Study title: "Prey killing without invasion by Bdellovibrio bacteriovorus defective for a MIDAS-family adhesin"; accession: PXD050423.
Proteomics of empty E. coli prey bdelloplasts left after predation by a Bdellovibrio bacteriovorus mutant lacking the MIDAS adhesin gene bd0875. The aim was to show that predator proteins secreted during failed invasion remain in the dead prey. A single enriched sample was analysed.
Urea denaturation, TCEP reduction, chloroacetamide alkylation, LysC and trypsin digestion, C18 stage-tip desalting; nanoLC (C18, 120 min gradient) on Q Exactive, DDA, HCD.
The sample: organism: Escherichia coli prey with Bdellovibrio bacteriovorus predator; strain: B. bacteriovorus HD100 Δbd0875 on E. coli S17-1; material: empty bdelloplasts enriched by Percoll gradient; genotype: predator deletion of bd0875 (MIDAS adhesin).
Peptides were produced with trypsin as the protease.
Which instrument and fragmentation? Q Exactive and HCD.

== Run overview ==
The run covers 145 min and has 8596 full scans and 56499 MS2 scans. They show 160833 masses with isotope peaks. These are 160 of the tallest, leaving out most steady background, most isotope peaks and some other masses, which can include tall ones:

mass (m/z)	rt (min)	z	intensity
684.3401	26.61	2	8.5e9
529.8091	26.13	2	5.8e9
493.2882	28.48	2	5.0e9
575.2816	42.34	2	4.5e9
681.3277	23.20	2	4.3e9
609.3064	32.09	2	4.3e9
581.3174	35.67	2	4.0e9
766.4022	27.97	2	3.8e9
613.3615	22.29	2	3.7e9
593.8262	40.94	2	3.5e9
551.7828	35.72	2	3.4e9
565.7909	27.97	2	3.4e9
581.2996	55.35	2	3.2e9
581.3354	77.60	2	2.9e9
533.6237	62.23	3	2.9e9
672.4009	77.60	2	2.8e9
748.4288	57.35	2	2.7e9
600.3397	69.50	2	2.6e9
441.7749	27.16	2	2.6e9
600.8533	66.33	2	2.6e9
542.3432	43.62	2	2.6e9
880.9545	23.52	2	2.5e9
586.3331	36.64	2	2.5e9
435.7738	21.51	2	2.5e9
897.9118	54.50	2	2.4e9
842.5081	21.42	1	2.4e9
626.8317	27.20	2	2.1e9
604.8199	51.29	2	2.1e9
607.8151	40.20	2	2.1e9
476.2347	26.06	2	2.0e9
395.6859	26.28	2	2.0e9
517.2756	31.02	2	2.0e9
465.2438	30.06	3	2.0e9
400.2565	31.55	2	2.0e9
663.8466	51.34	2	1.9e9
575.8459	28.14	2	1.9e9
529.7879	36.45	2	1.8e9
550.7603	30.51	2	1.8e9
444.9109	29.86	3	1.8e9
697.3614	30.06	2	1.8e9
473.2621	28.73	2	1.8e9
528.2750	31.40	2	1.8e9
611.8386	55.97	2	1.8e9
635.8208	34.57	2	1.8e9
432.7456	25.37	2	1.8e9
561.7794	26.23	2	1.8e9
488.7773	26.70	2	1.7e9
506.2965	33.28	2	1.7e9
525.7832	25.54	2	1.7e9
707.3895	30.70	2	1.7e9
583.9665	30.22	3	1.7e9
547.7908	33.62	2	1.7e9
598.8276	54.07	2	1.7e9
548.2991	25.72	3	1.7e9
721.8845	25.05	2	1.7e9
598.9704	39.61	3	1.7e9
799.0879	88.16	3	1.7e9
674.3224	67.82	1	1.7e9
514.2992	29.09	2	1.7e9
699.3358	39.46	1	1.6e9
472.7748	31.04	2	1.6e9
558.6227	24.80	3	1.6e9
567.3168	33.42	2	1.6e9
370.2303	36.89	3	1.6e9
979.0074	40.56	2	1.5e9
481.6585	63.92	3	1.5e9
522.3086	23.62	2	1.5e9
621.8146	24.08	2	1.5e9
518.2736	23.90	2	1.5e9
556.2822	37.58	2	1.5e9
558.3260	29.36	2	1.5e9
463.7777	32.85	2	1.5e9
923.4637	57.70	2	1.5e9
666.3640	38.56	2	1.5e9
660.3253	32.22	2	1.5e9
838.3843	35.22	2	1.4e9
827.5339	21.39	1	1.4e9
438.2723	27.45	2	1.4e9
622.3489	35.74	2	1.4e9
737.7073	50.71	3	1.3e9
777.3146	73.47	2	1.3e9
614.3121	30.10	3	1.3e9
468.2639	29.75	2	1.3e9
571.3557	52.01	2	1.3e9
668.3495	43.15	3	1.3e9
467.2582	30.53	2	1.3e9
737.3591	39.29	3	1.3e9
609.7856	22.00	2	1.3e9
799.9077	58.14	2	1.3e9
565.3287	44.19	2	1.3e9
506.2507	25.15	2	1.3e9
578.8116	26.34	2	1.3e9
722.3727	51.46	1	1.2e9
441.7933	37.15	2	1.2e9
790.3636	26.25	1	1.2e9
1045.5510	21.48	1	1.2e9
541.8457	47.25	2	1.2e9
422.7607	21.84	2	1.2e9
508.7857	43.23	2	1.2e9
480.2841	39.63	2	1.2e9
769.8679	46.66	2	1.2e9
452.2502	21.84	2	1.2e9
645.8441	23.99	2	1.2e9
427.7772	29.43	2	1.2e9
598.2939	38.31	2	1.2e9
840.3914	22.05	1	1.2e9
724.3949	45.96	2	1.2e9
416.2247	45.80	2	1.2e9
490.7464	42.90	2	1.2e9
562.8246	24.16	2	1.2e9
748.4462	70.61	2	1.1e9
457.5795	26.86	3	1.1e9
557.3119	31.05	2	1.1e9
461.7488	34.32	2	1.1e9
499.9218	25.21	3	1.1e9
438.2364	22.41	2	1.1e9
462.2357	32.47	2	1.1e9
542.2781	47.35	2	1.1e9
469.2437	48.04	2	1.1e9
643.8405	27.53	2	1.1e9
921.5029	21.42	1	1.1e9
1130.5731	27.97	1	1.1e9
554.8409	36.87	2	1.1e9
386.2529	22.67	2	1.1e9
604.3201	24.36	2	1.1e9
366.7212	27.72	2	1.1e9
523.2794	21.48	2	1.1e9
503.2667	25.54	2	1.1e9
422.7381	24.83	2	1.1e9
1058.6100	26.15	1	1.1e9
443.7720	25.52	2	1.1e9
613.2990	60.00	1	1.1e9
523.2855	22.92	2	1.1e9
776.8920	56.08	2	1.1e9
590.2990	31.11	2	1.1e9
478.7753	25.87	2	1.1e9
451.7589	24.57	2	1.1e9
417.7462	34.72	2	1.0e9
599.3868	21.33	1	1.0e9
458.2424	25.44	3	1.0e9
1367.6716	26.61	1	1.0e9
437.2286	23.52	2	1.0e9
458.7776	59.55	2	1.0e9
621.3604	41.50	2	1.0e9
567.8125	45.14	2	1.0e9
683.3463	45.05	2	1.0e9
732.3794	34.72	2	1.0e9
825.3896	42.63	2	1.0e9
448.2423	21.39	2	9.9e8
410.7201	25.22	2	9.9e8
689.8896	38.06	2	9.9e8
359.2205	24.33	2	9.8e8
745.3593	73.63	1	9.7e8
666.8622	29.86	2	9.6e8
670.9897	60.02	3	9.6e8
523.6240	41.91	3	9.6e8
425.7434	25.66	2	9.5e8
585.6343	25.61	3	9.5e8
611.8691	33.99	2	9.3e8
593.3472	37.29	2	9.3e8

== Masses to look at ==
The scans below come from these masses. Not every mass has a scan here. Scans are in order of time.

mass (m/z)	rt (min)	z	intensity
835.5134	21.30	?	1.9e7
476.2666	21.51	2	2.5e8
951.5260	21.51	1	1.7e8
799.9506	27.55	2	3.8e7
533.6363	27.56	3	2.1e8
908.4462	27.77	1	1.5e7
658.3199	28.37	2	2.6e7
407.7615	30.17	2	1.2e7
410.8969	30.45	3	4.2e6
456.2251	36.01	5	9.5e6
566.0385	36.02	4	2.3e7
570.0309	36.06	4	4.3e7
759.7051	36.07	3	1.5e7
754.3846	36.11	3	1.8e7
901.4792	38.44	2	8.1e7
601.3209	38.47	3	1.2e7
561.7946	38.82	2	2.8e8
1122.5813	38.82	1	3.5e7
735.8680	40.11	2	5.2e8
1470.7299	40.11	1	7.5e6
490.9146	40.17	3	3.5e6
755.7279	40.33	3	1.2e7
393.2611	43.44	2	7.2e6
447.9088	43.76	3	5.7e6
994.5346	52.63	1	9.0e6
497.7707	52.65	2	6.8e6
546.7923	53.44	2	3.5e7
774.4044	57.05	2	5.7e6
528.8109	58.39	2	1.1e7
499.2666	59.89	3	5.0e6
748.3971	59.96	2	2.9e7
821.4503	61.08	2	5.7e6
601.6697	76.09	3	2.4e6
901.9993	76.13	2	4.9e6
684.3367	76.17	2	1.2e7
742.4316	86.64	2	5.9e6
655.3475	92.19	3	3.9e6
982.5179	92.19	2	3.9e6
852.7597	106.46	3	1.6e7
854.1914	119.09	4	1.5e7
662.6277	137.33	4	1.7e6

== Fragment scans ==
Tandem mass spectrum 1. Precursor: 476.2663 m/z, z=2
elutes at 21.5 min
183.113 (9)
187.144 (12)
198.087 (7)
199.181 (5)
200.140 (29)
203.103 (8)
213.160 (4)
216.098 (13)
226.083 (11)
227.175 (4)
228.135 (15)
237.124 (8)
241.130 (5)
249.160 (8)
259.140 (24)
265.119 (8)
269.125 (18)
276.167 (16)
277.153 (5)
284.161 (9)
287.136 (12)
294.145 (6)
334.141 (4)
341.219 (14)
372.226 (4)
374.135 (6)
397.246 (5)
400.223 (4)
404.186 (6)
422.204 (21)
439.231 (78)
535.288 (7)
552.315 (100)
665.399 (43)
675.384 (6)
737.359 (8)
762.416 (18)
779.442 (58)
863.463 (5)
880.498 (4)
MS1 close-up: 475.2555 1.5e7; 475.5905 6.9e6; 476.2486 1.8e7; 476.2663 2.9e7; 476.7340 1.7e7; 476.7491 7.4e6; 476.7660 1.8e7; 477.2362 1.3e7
Shortlist:
- ATNLLYTR [0.99]
Ions assigned: 552.315 = y4, 439.231 = y3, 779.442 = y6, 665.399 = y5, 200.140 = int NL-CO, 259.140 = a3, 422.204 = y3-NH3, 762.416 = y6-NH3, 269.125 = b3-H2O, 276.167 = y2, 228.135 = int NL, 341.219 = int NLL, 216.098 = int TN, 287.136 = b3, 249.160 = int LY-CO, 265.119 = int YT, 237.124 = int YT-CO, 198.087 = int TN-H2O, 535.288 = y4-NH3, 277.153 = int LY, 863.463 = y7-NH3, 199.181 = int LL-CO, 372.226 = a4, 400.223 = b4, 227.175 = int LL, 880.498 = y7

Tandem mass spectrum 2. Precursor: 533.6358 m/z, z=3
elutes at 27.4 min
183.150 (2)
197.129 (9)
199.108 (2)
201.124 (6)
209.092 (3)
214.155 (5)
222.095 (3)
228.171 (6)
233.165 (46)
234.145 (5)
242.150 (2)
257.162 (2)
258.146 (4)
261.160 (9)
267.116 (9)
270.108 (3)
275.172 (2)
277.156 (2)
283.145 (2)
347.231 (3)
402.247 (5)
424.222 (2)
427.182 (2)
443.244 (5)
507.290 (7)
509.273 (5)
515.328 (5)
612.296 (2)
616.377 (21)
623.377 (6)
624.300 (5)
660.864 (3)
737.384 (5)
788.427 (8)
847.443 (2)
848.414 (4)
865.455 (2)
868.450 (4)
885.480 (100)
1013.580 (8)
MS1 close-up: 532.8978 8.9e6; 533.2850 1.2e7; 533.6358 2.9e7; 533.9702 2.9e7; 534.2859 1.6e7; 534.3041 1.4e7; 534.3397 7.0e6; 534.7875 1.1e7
Shortlist:
- FIEPVKPGDTIQVR [0.99]
Ions assigned: 885.480 = y8, 233.165 = a2, 616.377 = y5, 197.129 = int PV, 261.160 = b2, 1013.580 = y9, 788.427 = y7, 507.290 = y9^2+, 228.171 = int VK, 402.247 = y3, 443.244 = y8^2+, 515.328 = y4, 214.155 = int IQ-CO, 868.450 = y8-NH3, 660.864 = y12-H2O^2+, 270.108 = int PGD, 257.162 = y2-NH3, 242.150 = int IQ, 612.296 = int PGDTIQ

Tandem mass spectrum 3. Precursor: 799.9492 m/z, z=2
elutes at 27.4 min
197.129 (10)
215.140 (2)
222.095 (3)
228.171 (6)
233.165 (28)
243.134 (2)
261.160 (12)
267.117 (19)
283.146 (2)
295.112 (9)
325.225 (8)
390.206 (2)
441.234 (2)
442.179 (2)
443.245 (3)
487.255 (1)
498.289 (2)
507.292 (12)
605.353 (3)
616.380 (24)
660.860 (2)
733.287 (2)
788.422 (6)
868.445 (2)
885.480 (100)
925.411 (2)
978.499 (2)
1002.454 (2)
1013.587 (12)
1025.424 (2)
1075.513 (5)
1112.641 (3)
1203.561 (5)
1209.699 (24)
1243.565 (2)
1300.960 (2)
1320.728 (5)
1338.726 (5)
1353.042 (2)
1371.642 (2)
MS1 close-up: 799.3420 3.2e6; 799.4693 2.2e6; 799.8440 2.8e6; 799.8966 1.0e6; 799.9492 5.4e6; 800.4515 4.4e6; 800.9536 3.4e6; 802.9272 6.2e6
The same neutral mass as scan 2, in a different charge state and at about the same time. Shared peaks include scan 2's b2, y5, y7, y8, y8^2+, y9 and y9^2+.
Shortlist:
- FIEPVKPGDTIQVR [0.99]
Ions assigned: 885.480 = y8, 233.165 = a2, 616.380 = y5, 1209.699 = y11, 1013.587 = y9, 261.160 = b2, 507.292 = y9^2+, 197.129 = int PV, 325.225 = int PVK, 228.171 = int VK, 788.422 = y7, 1320.728 = y12-H2O, 1338.726 = y12, 605.353 = y11^2+, 1112.641 = y10, 443.245 = y8^2+, 498.289 = y9-H2O^2+, 868.445 = y8-NH3, 243.134 = int IE, 390.206 = b3, 660.860 = y12-H2O^2+, 215.140 = int TI, 487.255 = b4

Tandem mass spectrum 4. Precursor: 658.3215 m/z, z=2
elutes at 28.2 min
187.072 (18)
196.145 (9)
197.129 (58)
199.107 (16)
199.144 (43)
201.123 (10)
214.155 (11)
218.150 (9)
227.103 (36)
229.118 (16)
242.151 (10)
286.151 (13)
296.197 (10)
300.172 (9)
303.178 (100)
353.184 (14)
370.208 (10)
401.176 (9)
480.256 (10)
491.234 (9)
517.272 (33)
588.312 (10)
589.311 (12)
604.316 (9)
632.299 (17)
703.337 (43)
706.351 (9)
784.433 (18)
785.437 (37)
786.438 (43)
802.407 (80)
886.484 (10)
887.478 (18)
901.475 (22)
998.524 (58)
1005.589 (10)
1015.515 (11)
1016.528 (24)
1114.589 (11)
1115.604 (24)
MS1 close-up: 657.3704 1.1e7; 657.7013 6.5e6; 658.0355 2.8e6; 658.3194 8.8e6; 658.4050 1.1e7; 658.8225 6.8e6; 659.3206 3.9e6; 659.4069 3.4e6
Shortlist:
- EGMPVVADVDQR [0.99]
Ions assigned: 303.178 = y2, 802.407 = y7, 197.129 = int PV, 998.524 = y9, 703.337 = y6, 199.144 = int VV, 517.272 = y4, 901.475 = y8, 187.072 = b2, 632.299 = y5, 286.151 = y2-NH3, 296.197 = int PVV, 401.176 = y3-NH3

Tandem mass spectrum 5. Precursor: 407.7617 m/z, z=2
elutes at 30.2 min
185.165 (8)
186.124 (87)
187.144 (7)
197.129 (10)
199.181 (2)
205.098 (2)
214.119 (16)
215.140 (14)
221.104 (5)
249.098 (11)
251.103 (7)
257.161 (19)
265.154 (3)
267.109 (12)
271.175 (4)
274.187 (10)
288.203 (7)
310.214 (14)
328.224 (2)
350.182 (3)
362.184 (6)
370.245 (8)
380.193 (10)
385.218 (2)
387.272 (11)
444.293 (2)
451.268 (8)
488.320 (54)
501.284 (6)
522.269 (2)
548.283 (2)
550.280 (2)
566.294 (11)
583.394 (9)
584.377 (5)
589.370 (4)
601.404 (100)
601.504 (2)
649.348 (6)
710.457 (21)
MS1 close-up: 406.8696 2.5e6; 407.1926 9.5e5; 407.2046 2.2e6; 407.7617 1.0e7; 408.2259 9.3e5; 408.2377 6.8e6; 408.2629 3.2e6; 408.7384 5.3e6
Shortlist:
- NVLTLVR [0.98]
Ions assigned: 601.404 = y5, 186.124 = a2, 488.320 = y4, 257.161 = y2-NH3, 214.119 = b2, 215.140 = int LT, 310.214 = int LTL-H2O, 387.272 = y3, 274.187 = y2, 197.129 = int LT-H2O, 583.394 = y5-H2O, 370.245 = y3-NH3, 187.144 = int LT-CO, 584.377 = y5-NH3, 328.224 = int LTL

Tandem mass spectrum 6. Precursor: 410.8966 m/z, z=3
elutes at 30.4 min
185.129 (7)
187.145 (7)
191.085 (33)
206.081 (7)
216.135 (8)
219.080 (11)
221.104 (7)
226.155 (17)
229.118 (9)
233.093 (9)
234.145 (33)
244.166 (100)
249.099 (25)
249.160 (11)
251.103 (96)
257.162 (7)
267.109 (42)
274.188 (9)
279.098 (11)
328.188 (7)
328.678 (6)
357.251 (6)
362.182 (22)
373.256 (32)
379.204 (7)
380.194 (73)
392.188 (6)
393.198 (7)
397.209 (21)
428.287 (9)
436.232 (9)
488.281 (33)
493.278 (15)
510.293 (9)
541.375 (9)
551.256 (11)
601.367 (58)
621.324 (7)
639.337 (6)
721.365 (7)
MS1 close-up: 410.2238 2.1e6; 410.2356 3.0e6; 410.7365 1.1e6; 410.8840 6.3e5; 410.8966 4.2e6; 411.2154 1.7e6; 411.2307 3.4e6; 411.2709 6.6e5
Shortlist:
- EHLIVELYSK [0.99]
Ions assigned: 380.194 = b3, 267.109 = b2, 234.145 = y2, 249.099 = b2-H2O, 362.182 = b3-H2O, 397.209 = y3, 493.278 = b4, 510.293 = y4, 216.135 = y2-H2O, 621.324 = y5-H2O, 639.337 = y5

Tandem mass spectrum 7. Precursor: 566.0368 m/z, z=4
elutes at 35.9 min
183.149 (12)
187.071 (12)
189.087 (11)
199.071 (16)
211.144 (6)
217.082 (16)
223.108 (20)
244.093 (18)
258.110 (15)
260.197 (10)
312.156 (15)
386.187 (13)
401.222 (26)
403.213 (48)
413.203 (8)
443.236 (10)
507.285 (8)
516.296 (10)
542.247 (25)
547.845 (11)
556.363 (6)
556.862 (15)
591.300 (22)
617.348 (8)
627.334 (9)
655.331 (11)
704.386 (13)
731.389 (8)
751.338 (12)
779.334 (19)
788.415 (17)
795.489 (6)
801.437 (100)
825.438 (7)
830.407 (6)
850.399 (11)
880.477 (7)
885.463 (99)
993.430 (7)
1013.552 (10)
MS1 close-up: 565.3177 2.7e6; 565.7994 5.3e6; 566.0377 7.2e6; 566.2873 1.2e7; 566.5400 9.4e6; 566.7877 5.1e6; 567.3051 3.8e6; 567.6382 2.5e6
Shortlist:
- AGDQIQSGVDAAIKPGNTLPMR plus a sodium ion in place of a proton (+21.982 Da), site not determined [0.40]
- none of these [0.60]
Ions assigned: 885.463 = y8, 403.213 = y3, 244.093 = b3, 788.415 = y7, 386.187 = y3-NH3, 516.296 = y4, 1013.552 = y9, 443.236 = y8^2+, 617.348 = y5, 731.389 = y6, 507.285 = y9^2+, 993.430 = b10

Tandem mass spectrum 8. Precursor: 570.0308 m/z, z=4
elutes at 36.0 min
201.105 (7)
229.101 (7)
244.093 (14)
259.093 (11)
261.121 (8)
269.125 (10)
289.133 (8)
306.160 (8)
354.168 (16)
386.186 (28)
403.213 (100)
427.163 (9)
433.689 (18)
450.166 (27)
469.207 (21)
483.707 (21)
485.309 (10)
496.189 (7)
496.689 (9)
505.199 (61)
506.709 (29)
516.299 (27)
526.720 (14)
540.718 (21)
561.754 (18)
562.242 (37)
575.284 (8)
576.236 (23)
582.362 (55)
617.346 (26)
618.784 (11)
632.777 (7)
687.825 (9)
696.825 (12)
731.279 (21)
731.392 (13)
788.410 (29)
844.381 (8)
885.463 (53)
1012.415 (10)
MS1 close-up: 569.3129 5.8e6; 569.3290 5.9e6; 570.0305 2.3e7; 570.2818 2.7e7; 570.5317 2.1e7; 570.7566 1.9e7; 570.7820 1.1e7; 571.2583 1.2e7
Shortlist:
- AGDQIQSGVDAAIKPGNTLPMR, carrying a calcium ion in place of two protons (+37.947 Da) at an undetermined site [0.40]
- none of these [0.60]
Ions assigned: 403.213 = y3, 885.463 = y8, 788.410 = y7, 386.186 = y3-NH3, 516.299 = y4, 617.346 = y5, 731.392 = y6, 696.825 = b14^2+, 269.125 = int PGN, 687.825 = b14-H2O^2+, 289.133 = y2-NH3, 306.160 = y2

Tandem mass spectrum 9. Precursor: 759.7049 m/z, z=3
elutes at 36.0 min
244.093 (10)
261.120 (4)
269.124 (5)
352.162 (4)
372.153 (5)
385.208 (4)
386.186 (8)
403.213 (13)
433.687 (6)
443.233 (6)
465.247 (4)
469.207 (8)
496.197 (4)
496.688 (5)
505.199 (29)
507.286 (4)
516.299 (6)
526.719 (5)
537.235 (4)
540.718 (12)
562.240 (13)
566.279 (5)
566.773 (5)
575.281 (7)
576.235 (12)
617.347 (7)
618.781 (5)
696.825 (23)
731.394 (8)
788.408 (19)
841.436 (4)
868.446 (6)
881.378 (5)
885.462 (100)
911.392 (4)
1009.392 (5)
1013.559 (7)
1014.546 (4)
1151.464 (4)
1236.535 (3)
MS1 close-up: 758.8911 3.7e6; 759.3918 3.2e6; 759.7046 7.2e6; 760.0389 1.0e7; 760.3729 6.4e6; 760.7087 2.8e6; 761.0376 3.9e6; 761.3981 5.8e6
Shortlist:
- AGDQIQSGVDAAIKPGNTLPMR + a calcium ion in place of two protons (+37.947 Da) (site open) [0.90]
Ions assigned: 885.462 = y8, 696.825 = b14^2+, 788.408 = y7, 403.213 = y3, 244.093 = b3, 731.394 = y6, 386.186 = y3-NH3, 617.347 = y5, 1013.559 = y9, 443.233 = y8^2+, 516.299 = y4, 868.446 = y8-NH3, 1009.392 = b10, 269.124 = int PGN, 372.153 = b4, 507.286 = y9^2+, 1151.464 = b12

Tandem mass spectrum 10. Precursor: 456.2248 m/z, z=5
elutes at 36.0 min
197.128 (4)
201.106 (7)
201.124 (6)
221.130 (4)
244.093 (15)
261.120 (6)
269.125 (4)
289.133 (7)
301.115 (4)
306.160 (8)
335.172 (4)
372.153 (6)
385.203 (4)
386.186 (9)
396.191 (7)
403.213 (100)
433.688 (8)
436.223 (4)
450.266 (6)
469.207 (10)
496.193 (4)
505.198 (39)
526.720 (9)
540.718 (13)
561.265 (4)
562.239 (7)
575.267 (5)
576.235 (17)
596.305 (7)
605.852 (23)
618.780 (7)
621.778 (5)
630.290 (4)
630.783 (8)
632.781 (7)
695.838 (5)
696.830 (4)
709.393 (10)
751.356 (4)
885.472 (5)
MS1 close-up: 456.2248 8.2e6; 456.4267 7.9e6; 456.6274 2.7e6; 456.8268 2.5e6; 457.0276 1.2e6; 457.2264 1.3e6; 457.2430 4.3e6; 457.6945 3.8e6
Shortlist:
- AGDQIQSGVDAAIKPGNTLPMR with a calcium ion in place of two protons (+37.947 Da) (unlocalised) [0.40]
- none of these [0.60]
Ions assigned: 403.213 = y3, 244.093 = b3, 386.186 = y3-NH3, 306.160 = y2, 289.133 = y2-NH3, 372.153 = b4, 885.472 = y8, 385.203 = y3-H2O, 269.125 = int PGN, 301.115 = int GDQ, 696.830 = b14^2+

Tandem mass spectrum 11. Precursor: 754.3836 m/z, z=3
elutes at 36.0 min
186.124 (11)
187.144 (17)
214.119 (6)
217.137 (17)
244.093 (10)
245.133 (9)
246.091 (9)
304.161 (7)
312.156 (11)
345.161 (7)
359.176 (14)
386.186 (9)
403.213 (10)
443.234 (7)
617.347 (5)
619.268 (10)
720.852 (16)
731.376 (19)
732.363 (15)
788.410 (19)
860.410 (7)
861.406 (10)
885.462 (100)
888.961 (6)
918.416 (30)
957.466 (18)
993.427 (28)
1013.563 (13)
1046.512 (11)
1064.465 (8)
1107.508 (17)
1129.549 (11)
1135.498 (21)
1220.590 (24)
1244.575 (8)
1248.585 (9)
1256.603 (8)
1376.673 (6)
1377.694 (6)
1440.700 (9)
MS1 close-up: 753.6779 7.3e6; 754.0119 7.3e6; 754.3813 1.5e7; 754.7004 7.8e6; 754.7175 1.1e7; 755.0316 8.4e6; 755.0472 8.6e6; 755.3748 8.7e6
Against scan 9, this peptide measures about 15.96 Da lighter. Shared peaks include that scan's b3, y3, y5, y7, y8, y8^2+ and y9. Shifted by that mass: that scan's b10 to 993.427, b12 to 1135.498.
Shortlist:
- AGDQIQSGVDAAIKPGNTLPMR plus a sodium ion in place of a proton (+21.982 Da), site not determined [0.90]
Ions assigned: 885.462 = y8, 993.427 = b10, 1220.590 = a13, 1135.498 = b12, 788.410 = y7, 1107.508 = a12, 1013.563 = y9, 403.213 = y3, 244.093 = b3, 386.186 = y3-NH3, 1248.585 = b13, 1064.465 = b11, 443.234 = y8^2+, 1376.673 = b14, 888.961 = y17^2+, 617.347 = y5

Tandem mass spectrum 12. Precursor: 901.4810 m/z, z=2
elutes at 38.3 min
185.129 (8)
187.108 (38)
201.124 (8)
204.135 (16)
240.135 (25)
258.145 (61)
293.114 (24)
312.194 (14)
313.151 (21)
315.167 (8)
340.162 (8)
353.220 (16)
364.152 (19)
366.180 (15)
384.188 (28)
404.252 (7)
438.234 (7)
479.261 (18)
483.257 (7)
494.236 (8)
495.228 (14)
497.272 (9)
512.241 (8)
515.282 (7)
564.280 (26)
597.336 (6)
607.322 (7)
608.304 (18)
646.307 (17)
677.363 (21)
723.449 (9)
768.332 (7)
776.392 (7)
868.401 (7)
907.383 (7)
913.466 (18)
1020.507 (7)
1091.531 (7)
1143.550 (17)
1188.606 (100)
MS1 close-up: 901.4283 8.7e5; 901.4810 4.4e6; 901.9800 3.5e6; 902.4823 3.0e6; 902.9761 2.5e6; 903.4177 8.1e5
Shortlist:
- SVALSGVPAGNTALC[Carbamidomethyl]TVGK [0.99]
Ions assigned: 1188.606 = y12, 258.145 = b3, 187.108 = b2, 564.280 = y5, 240.135 = b3-H2O, 677.363 = y6, 204.135 = y2, 353.220 = b4-H2O, 497.272 = b6-H2O, 185.129 = int AL, 201.124 = int LS, 340.162 = int PAGN, 1020.507 = y10, 515.282 = b6, 404.252 = y4

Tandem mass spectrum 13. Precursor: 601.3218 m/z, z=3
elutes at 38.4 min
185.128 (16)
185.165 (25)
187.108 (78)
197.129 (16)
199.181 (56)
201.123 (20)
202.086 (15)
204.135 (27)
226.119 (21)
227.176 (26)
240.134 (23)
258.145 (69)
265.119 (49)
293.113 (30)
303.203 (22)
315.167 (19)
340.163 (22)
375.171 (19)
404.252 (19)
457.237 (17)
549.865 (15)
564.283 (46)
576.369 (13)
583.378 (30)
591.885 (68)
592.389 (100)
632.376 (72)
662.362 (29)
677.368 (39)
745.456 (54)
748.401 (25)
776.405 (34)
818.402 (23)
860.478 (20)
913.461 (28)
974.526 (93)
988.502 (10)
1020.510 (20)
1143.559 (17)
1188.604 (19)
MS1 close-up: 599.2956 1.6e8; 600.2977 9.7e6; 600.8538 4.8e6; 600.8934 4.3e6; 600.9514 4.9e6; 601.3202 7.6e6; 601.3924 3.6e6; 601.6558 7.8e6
Same neutral mass as scan 12, in a different charge state and at about the same time. Recurring here: that scan's b2, b3, y2, y4, y5, y6, y10 and y12.
Shortlist:
- SVALSGVPAGNTALC[Carbamidomethyl]TVGK [0.99]
Ions assigned: 187.108 = b2, 258.145 = b3, 564.283 = y5, 677.368 = y6, 204.135 = y2, 748.401 = y7, 240.134 = b3-H2O, 303.203 = y3, 340.163 = int PAGN, 226.119 = int PAG, 1020.510 = y10, 1188.604 = y12, 375.171 = int LC[Carbamidomethyl]T, 404.252 = y4

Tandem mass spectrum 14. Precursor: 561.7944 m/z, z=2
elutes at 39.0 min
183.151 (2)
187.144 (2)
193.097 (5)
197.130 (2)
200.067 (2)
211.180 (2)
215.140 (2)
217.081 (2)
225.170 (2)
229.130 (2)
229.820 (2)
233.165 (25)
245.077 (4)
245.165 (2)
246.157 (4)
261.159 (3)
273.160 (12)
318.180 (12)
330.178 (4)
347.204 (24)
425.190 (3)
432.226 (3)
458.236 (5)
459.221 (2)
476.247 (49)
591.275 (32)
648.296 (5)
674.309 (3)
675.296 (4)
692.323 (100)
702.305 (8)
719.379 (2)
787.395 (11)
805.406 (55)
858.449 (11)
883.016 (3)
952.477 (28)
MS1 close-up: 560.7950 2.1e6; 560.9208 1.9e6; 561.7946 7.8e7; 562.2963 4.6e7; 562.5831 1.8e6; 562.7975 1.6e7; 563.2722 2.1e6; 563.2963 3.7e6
Shortlist:
- GLFLTDETAR [0.99]
Ions assigned: 692.323 = y6, 805.406 = y7, 476.247 = y4, 591.275 = y5, 952.477 = y8, 233.165 = int LF-CO, 347.204 = y3, 318.180 = b3, 787.395 = y7-H2O, 458.236 = y4-H2O, 330.178 = y3-NH3, 675.296 = y6-NH3, 246.157 = y2, 245.077 = int DE, 261.159 = int LF, 674.309 = y6-H2O, 217.081 = int TD, 229.130 = y2-NH3, 215.140 = int LT, 187.144 = int LT-CO, 459.221 = y4-NH3, 197.130 = int LT-H2O

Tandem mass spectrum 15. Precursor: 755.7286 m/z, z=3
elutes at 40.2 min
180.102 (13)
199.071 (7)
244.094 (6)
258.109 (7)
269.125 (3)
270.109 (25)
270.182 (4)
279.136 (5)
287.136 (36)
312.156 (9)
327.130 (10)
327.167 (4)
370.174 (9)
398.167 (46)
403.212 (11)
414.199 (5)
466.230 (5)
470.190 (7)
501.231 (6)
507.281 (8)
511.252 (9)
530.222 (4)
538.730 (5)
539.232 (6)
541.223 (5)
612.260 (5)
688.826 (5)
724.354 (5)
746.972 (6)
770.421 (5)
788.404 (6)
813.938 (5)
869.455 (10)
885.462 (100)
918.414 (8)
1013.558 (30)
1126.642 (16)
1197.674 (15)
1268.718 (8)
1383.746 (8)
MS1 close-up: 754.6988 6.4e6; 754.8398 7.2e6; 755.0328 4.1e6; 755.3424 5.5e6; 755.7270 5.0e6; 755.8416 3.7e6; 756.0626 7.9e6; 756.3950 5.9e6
Relative to scan 11, this peptide measures about 4.03 Da heavier. Shared peaks include that scan's y3, y7, y8 and y9.
Shortlist:
- [Delta:H(2)C(2)]-AGDQIQSGVDAAIKPGNTLPMR [0.85]
- none of these [0.15]
Ions assigned: 885.462 = y8, 398.167 = b4, 1013.558 = y9, 270.109 = b3, 1126.642 = y10, 1197.674 = y11, 403.212 = y3, 869.455 = y17-NH3^2+, 370.174 = a4, 511.252 = b5, 1383.746 = y13, 1268.718 = y12, 507.281 = y9^2+, 258.109 = int DAA, 788.404 = y7, 244.094 = int DQ, 813.938 = y16^2+, 770.421 = y15^2+, 414.199 = int GDQI, 269.125 = int PGN

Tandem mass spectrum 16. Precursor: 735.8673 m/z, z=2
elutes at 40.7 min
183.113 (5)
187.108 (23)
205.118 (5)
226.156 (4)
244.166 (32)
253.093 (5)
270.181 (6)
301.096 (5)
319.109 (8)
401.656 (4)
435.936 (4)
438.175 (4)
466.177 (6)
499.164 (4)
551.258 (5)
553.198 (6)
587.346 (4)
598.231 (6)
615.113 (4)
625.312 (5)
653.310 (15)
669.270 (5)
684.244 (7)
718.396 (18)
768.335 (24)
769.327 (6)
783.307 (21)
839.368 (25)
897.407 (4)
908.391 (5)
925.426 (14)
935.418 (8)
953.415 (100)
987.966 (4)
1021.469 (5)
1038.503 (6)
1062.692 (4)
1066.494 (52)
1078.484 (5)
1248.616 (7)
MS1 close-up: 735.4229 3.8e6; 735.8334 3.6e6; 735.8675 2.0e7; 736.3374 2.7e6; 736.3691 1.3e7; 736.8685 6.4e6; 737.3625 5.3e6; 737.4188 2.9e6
Shortlist:
- AVVMDHDANIISVS [0.99]
Ions assigned: 953.415 = b9, 1066.494 = b10, 839.368 = b8, 768.335 = b7, 187.108 = y2-H2O, 653.310 = b6, 1248.616 = b12-H2O, 270.181 = b3, 1038.503 = a10, 625.312 = a6, 205.118 = y2, 253.093 = int DH, 499.164 = int MDHD, 438.175 = int HDAN

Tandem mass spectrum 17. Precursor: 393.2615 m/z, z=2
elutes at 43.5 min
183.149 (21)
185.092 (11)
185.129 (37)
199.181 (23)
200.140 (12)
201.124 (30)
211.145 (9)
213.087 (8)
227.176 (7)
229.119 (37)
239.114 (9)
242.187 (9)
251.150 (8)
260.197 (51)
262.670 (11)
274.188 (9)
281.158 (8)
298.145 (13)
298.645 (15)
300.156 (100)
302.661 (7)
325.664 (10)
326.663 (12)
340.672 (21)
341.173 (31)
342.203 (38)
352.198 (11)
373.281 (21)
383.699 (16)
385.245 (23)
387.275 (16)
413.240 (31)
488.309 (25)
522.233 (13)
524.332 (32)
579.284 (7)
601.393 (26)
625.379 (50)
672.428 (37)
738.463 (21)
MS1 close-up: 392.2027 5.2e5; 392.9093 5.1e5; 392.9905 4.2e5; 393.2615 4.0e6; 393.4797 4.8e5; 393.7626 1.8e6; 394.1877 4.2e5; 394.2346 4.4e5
Shortlist:
- IAIDILK [0.99]
Ions assigned: 300.156 = int AID, 260.197 = y2, 342.203 = int IDI, 672.428 = y6, 185.129 = b2, 413.240 = b4, 601.393 = y5, 488.309 = y4, 385.245 = a4, 373.281 = y3, 242.187 = y2-H2O

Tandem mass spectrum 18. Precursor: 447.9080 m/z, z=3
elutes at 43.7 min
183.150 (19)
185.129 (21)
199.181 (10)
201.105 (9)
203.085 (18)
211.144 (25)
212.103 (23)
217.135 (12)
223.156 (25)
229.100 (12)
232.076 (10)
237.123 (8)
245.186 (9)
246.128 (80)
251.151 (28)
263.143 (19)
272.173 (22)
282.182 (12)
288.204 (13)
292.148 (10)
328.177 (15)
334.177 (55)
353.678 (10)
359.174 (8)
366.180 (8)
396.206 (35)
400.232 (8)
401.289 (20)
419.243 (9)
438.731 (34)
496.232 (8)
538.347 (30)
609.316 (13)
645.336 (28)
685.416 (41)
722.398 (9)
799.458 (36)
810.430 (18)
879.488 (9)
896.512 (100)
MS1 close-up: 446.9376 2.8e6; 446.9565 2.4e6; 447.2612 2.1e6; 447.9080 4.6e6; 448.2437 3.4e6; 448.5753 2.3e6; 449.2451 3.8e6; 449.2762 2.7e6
Shortlist:
- TAC[Carbamidomethyl]LPNFHLLR [0.99]
Ions assigned: 896.512 = y7, 685.416 = y5, 799.458 = y6, 538.347 = y4, 401.289 = y3, 609.316 = int PNFHL, 288.204 = y2, 879.488 = y7-NH3, 722.398 = int PNFHLL, 359.174 = int PNF, 496.232 = int PNFH, 400.232 = y6^2+

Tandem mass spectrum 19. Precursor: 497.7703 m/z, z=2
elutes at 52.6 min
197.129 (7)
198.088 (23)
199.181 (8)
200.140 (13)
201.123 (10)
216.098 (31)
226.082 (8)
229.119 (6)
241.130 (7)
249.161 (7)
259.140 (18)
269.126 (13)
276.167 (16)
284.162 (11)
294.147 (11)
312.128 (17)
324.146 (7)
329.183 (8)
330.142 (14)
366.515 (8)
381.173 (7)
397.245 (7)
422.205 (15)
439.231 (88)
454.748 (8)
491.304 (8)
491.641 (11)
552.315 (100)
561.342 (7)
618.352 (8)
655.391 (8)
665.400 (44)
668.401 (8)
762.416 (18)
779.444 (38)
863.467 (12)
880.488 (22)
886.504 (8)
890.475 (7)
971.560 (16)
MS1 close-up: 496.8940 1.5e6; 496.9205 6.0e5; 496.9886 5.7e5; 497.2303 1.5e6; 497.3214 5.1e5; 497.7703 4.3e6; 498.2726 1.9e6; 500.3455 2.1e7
Compared with scan 1, the neutral mass is about 43.01 Da heavier. The peaks in common include that scan's y2, y3, y4, y5, y6 and y7. Shifted by that mass: that scan's b3 to 330.142.
Shortlist:
- [Carbamyl]-ATNLLYTR [0.90]
Ions assigned: 552.315 = y4, 439.231 = y3, 665.400 = y5, 779.444 = y6, 216.098 = b2, 198.088 = b2-H2O, 880.488 = y7, 762.416 = y6-NH3, 259.140 = y2-NH3, 312.128 = b3-H2O, 276.167 = y2, 422.205 = y3-NH3, 330.142 = b3, 863.467 = y7-NH3, 329.183 = int TNL

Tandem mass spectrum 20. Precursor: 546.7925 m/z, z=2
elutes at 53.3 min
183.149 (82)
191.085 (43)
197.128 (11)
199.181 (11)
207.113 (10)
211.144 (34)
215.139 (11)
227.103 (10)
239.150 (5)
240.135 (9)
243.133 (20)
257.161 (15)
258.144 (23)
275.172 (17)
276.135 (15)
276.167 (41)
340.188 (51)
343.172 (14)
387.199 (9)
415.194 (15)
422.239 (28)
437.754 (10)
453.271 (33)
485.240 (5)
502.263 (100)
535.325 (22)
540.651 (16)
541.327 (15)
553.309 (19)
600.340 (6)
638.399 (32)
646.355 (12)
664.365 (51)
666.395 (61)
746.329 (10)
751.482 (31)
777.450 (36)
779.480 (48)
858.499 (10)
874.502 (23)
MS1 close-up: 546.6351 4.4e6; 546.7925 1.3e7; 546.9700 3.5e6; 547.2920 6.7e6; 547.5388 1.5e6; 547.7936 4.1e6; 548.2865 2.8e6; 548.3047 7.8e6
Shortlist:
- SMPIELFQK [0.99]
Ions assigned: 340.188 = int PIE, 664.365 = y5, 191.085 = a2, 777.450 = y6, 453.271 = int PIEL, 422.239 = y3, 874.502 = y7, 258.144 = y2-NH3, 535.325 = y4, 275.172 = y2, 257.161 = y2-H2O, 646.355 = y5-H2O, 437.754 = y7^2+, 600.340 = int PIELF

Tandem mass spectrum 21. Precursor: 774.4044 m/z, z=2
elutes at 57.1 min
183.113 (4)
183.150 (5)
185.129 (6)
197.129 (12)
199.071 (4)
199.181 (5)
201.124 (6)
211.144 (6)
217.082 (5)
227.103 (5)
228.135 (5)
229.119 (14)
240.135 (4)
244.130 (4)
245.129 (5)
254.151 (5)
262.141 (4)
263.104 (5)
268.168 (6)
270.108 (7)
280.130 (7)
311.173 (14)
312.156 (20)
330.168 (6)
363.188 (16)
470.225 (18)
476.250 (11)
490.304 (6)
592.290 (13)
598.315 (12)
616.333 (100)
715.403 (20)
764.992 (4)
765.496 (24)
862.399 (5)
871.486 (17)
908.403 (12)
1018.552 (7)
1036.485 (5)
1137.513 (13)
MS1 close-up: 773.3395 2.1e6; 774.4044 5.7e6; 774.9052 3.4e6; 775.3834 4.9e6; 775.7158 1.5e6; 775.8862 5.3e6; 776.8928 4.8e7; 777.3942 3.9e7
Shortlist:
- LDTAEFGVVPGVTDK [0.99]
Ions assigned: 616.333 = y6, 715.403 = y7, 312.156 = b3-H2O, 470.225 = int PGVTD, 871.486 = y9, 363.188 = y3, 229.119 = b2, 598.315 = y6-H2O, 197.129 = int VP, 1018.552 = y10, 201.124 = a2, 330.168 = b3, 217.082 = int DT, 254.151 = int VPG, 262.141 = y2, 244.130 = y2-H2O, 199.071 = int DT-H2O

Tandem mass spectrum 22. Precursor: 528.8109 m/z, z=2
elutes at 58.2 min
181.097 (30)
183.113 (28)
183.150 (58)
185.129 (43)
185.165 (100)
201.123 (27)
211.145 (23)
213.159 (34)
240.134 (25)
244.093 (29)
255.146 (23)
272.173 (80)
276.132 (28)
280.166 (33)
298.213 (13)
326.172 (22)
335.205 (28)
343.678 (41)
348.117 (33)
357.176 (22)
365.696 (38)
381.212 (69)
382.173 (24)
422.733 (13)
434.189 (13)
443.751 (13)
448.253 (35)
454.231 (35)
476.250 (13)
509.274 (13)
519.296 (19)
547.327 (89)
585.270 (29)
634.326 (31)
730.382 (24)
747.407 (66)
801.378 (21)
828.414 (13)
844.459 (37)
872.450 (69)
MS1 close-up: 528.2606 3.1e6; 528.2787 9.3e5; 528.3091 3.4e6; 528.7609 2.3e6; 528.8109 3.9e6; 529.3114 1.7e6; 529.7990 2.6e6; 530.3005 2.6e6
Shortlist:
- VLPLDQMLK [0.99]
Ions assigned: 185.165 = a2, 747.407 = y6, 365.696 = y6-NH3^2+, 844.459 = y7, 454.231 = int PLDQ, 213.159 = b2, 634.326 = y5, 585.270 = int PLDQM, 730.382 = y6-NH3, 326.172 = int PLD, 357.176 = int LDQ, 519.296 = y4, 422.733 = y7^2+

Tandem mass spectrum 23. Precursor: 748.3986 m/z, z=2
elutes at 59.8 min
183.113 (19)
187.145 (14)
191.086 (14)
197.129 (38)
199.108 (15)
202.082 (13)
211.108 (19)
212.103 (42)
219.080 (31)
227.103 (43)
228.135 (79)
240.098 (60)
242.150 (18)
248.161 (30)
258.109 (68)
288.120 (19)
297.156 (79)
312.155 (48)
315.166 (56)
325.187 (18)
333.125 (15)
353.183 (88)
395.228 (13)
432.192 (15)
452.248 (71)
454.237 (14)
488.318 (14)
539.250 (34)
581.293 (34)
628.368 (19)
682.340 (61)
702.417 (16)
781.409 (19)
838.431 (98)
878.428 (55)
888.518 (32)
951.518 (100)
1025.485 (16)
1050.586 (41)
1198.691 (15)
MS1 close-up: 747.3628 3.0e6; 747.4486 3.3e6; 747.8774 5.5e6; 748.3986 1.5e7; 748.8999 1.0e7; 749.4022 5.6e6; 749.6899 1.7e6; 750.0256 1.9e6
Shortlist:
- LNSMVIGVTEGFTK [0.99]
Ions assigned: 951.518 = y9, 838.431 = y8, 228.135 = b2, 297.156 = b3-H2O, 452.248 = y4, 682.340 = y6, 315.166 = b3, 1050.586 = y10, 581.293 = y5, 219.080 = int SM, 248.161 = y2, 211.108 = b2-NH3, 288.120 = int TEG, 781.409 = y7, 432.192 = int NSMV, 333.125 = int NSM, 191.086 = int SM-CO, 395.228 = y3, 202.082 = int NS

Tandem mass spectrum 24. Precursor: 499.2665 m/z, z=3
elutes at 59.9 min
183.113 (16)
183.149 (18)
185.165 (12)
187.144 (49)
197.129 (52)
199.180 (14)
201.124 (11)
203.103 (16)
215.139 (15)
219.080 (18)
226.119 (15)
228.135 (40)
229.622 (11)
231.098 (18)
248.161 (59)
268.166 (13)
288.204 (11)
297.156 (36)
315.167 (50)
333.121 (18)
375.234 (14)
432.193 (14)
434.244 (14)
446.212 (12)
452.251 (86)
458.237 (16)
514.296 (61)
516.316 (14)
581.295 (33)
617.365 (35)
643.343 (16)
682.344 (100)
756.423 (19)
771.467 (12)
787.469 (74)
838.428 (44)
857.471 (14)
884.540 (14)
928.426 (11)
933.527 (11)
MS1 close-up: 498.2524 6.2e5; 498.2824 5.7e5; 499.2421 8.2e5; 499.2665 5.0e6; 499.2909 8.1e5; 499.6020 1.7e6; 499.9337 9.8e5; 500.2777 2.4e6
Same neutral mass as scan 23, in a different charge state and at about the same time. Recurring here: scan 23's b2, b3, y2, y4, y5, y6 and y8.
Shortlist:
- LNSMVIGVTEGFTK [0.99]
Ions assigned: 682.344 = y6, 452.251 = y4, 248.161 = y2, 315.167 = b3, 838.428 = y8, 228.135 = b2, 297.156 = b3-H2O, 581.295 = y5, 231.098 = int TE, 333.121 = int NSM, 219.080 = int SM, 203.103 = int TE-CO, 183.113 = int VT-H2O, 434.244 = y4-H2O, 432.193 = int NSMV, 446.212 = b4, 201.124 = int VT

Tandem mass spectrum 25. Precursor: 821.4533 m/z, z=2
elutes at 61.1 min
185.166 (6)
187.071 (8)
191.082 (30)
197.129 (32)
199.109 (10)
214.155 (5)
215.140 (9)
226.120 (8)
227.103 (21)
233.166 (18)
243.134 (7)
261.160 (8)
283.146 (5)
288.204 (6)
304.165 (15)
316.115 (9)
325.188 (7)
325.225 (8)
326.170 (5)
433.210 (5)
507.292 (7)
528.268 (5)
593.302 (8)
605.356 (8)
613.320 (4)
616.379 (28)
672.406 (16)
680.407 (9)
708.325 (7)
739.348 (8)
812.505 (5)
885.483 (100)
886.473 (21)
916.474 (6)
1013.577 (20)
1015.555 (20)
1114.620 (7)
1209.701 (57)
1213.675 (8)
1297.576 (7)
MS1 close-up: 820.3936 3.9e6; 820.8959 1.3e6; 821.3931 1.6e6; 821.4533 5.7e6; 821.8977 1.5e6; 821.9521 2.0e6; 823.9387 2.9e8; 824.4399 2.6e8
Shortlist:
- [Carbamyl]-FIEPVKPGDTIQVR [0.40]
- none of these [0.60]
Ions assigned: 885.483 = y8, 1209.701 = y11, 197.129 = int PV, 191.082 = b1, 616.379 = y5, 227.103 = int EP, 1013.577 = y9, 304.165 = b2, 199.109 = int EP-CO, 215.140 = int TI, 605.356 = y11^2+, 325.225 = int PVK, 507.292 = y9^2+, 243.134 = int IE, 433.210 = b3, 326.170 = int EPV

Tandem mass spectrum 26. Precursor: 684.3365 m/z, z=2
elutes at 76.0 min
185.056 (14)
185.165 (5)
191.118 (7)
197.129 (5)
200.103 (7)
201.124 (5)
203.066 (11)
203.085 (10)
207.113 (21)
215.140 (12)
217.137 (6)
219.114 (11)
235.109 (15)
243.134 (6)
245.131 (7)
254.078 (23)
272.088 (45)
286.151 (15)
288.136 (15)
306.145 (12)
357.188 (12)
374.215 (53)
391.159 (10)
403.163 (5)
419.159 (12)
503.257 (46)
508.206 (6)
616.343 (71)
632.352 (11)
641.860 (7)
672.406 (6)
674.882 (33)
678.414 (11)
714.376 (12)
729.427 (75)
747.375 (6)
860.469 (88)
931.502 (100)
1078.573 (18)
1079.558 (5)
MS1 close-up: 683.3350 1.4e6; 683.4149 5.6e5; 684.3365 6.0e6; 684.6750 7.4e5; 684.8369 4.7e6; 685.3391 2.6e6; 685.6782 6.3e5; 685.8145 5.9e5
Shortlist:
- DSSFAMLLEAQR [0.99]
Ions assigned: 931.502 = y8, 860.469 = y7, 729.427 = y6, 616.343 = y5, 374.215 = y3, 503.257 = y4, 272.088 = b3-H2O, 207.113 = int SF-CO, 1078.573 = y9, 286.151 = y2-NH3, 235.109 = int SF, 288.136 = int SFA-H2O, 185.056 = b2-H2O, 419.159 = b4-H2O, 215.140 = int LE-CO, 357.188 = y3-NH3, 306.145 = int SFA, 203.066 = b2, 219.114 = int FA, 203.085 = int AM, 200.103 = int AQ, 245.131 = int ML, 191.118 = int FA-CO, 243.134 = int LE, 508.206 = b5, 217.137 = int ML-CO

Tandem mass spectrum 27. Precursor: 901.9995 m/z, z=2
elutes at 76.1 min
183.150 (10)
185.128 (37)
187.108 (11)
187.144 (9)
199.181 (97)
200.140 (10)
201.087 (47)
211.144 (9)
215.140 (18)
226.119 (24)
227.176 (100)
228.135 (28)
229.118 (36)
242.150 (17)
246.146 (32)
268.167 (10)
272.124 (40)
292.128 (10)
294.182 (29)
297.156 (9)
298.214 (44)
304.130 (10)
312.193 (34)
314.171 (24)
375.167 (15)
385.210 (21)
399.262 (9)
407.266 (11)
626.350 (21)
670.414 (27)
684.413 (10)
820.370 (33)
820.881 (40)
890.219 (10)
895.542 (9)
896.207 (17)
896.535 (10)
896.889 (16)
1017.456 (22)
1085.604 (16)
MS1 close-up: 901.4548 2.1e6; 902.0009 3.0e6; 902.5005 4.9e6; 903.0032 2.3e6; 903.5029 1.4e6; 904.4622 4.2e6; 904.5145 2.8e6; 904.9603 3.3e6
Shortlist:
- LLAEAGYTADKPLTINL [0.85]
- none of these [0.15]
Ions assigned: 227.176 = b2, 199.181 = a2, 298.214 = b3, 272.124 = int AEA, 229.118 = y2-NH3, 312.193 = int PLT, 246.146 = y2, 294.182 = int PLT-H2O, 228.135 = y2-H2O, 670.414 = y6, 314.171 = int LAE, 385.210 = int LAEA, 292.128 = int AGY

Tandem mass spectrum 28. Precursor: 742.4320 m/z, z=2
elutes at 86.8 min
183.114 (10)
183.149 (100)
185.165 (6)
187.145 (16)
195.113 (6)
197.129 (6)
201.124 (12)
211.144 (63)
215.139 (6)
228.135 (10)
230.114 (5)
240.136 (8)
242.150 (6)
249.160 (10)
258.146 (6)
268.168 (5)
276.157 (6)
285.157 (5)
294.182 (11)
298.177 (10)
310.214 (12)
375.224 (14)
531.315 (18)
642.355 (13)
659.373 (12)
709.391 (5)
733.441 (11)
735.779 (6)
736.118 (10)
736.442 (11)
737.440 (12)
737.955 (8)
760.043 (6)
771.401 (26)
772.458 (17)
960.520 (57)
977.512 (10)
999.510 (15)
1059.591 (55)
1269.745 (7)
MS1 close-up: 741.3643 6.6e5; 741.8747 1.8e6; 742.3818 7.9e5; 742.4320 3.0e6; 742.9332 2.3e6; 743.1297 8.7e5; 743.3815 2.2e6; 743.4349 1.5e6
Shortlist:
- ITPIVGMLQGVVEK [0.99]
Ions assigned: 960.520 = y9, 1059.591 = y10, 531.315 = y5, 772.458 = y7, 187.145 = a2, 375.224 = y3, 659.373 = y6, 310.214 = int PIV, 294.182 = b3-H2O, 215.139 = b2, 197.129 = b2-H2O, 276.157 = y2, 258.146 = y2-H2O, 285.157 = int QGV

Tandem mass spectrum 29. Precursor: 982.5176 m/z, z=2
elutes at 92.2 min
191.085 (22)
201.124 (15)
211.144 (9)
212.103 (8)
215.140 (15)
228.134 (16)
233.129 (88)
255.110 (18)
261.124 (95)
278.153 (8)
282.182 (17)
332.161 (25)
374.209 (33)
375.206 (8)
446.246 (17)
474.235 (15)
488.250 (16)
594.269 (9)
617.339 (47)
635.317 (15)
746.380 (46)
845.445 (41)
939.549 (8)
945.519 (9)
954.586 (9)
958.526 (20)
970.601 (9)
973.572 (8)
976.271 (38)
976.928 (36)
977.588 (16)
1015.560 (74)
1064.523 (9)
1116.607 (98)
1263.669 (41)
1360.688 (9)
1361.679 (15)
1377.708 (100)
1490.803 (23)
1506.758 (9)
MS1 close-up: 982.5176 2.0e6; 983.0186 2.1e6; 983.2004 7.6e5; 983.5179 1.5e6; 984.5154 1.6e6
Shortlist:
- AAAPYINFTGLVESGANLR [0.99]
Ions assigned: 1377.708 = y13, 1116.607 = y11, 261.124 = int PY, 233.129 = int PY-CO, 1015.560 = y10, 617.339 = y6, 746.380 = y7, 845.445 = y8, 1263.669 = y12, 374.209 = int PYI, 332.161 = int APY, 1490.803 = y14, 958.526 = y9, 228.134 = int IN, 488.250 = int PYIN, 474.235 = b5, 635.317 = int PYINF, 1360.688 = y13-NH3, 375.206 = int INF

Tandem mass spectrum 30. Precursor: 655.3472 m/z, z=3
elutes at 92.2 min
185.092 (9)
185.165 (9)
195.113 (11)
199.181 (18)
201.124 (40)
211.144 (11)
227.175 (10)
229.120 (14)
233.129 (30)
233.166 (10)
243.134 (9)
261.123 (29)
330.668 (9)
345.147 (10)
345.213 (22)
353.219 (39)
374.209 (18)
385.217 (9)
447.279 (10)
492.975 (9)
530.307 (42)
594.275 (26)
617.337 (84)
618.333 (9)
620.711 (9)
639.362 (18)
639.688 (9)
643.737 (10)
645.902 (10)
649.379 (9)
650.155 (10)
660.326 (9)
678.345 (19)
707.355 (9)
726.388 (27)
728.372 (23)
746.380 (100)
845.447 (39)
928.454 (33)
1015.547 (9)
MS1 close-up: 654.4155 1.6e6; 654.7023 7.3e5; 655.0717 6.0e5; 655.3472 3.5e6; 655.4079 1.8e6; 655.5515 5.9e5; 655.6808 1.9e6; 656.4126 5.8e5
The same neutral mass as scan 29, in a different charge state and at about the same time. The peaks in common include that scan's y6, y7, y8 and y10.
Shortlist:
- AAAPYINFTGLVESGANLR [0.90]
Ions assigned: 746.380 = y7, 617.337 = y6, 530.307 = y5, 845.447 = y8, 728.372 = y7-H2O, 374.209 = int PYI, 1015.547 = y10, 385.217 = y3-NH3

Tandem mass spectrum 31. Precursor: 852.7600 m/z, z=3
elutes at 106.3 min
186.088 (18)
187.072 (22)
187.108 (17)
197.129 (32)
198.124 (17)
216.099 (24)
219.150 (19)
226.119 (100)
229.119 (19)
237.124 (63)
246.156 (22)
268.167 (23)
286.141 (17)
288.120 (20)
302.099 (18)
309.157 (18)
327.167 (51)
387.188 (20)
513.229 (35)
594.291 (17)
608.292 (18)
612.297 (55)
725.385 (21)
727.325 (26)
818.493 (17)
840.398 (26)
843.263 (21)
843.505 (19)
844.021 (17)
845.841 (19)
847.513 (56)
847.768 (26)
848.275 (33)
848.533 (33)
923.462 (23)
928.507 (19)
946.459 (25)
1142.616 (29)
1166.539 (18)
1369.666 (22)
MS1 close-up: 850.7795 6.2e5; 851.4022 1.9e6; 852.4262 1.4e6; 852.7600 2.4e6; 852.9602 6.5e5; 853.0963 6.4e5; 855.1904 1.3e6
Shortlist:
- LAGYLSAESYSEYLKNQIDYAR via the M+2 peak [0.30]
- M[Oxidation]SHTINLTLDGLTC[Carbamidomethyl]GHC[Carbamidomethyl]VKRVK [0.15]
- none of these [0.55]
Ions assigned under the best match: 246.156 = y2

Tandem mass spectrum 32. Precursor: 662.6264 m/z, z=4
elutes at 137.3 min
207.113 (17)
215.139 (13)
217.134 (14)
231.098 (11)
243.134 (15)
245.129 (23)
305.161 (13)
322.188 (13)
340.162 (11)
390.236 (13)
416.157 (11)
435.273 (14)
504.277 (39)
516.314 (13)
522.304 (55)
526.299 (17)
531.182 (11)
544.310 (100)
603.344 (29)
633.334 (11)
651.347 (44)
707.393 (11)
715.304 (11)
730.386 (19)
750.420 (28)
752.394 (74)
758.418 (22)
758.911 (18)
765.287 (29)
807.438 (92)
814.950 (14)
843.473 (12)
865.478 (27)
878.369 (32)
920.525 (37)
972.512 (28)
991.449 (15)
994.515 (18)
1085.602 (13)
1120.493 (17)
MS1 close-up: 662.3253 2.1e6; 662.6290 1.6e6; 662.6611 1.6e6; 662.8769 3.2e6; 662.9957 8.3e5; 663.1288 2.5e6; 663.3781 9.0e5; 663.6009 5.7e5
Shortlist:
- KATSGVPGKFQTAIELVIGFVNGSVK [0.90]
Ions assigned: 544.310 = b6, 807.438 = y8, 504.277 = y5, 920.525 = y9, 603.344 = y6, 750.420 = y7, 758.418 = b15^2+, 526.299 = b6-H2O, 814.950 = b16^2+, 390.236 = y4, 516.314 = a6

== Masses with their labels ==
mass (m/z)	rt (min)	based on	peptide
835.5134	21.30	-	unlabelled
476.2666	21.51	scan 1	ATNLLYTR
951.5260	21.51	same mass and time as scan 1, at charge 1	ATNLLYTR
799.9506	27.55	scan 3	FIEPVKPGDTIQVR
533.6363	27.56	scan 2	FIEPVKPGDTIQVR
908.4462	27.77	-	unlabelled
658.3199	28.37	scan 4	EGMPVVADVDQR
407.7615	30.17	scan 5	NVLTLVR
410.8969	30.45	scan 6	EHLIVELYSK
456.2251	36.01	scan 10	AGDQIQSGVDAAIKPGNTLPMR plus a calcium ion in place of two protons (+37.947 Da), site not determined (only a guess)
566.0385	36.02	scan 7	AGDQIQSGVDAAIKPGNTLPMR with a sodium ion in place of a proton (+21.982 Da); the site is not settled (only a guess)
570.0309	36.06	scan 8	AGDQIQSGVDAAIKPGNTLPMR with a calcium ion in place of two protons (+37.947 Da) (unlocalised) (only a guess)
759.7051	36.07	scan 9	AGDQIQSGVDAAIKPGNTLPMR with a calcium ion in place of two protons (+37.947 Da); the site is not settled
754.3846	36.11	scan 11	AGDQIQSGVDAAIKPGNTLPMR + a sodium ion in place of a proton (+21.982 Da) (site open)
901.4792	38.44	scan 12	SVALSGVPAGNTALC[Carbamidomethyl]TVGK
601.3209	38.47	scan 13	SVALSGVPAGNTALC[Carbamidomethyl]TVGK
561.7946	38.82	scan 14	GLFLTDETAR
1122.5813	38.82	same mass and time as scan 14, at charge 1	GLFLTDETAR
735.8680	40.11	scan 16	AVVMDHDANIISVS
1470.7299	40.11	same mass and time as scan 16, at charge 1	AVVMDHDANIISVS
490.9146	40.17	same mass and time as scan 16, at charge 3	AVVMDHDANIISVS
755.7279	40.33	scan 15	[Delta:H(2)C(2)]-AGDQIQSGVDAAIKPGNTLPMR
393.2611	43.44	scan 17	IAIDILK
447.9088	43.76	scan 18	TAC[Carbamidomethyl]LPNFHLLR
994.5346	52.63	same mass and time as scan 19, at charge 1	[Carbamyl]-ATNLLYTR
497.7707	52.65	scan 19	[Carbamyl]-ATNLLYTR
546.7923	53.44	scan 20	SMPIELFQK
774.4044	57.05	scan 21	LDTAEFGVVPGVTDK
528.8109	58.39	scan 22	VLPLDQMLK
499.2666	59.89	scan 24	LNSMVIGVTEGFTK
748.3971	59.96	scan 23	LNSMVIGVTEGFTK
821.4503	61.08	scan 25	[Carbamyl]-FIEPVKPGDTIQVR (only a guess)
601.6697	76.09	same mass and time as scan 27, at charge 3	LLAEAGYTADKPLTINL
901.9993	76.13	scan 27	LLAEAGYTADKPLTINL
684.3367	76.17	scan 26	DSSFAMLLEAQR
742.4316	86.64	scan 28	ITPIVGMLQGVVEK
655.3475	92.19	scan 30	AAAPYINFTGLVESGANLR
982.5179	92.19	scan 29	AAAPYINFTGLVESGANLR
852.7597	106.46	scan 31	LAGYLSAESYSEYLKNQIDYAR via the M+2 peak (only a guess)
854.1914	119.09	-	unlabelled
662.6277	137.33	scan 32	KATSGVPGKFQTAIELVIGFVNGSVK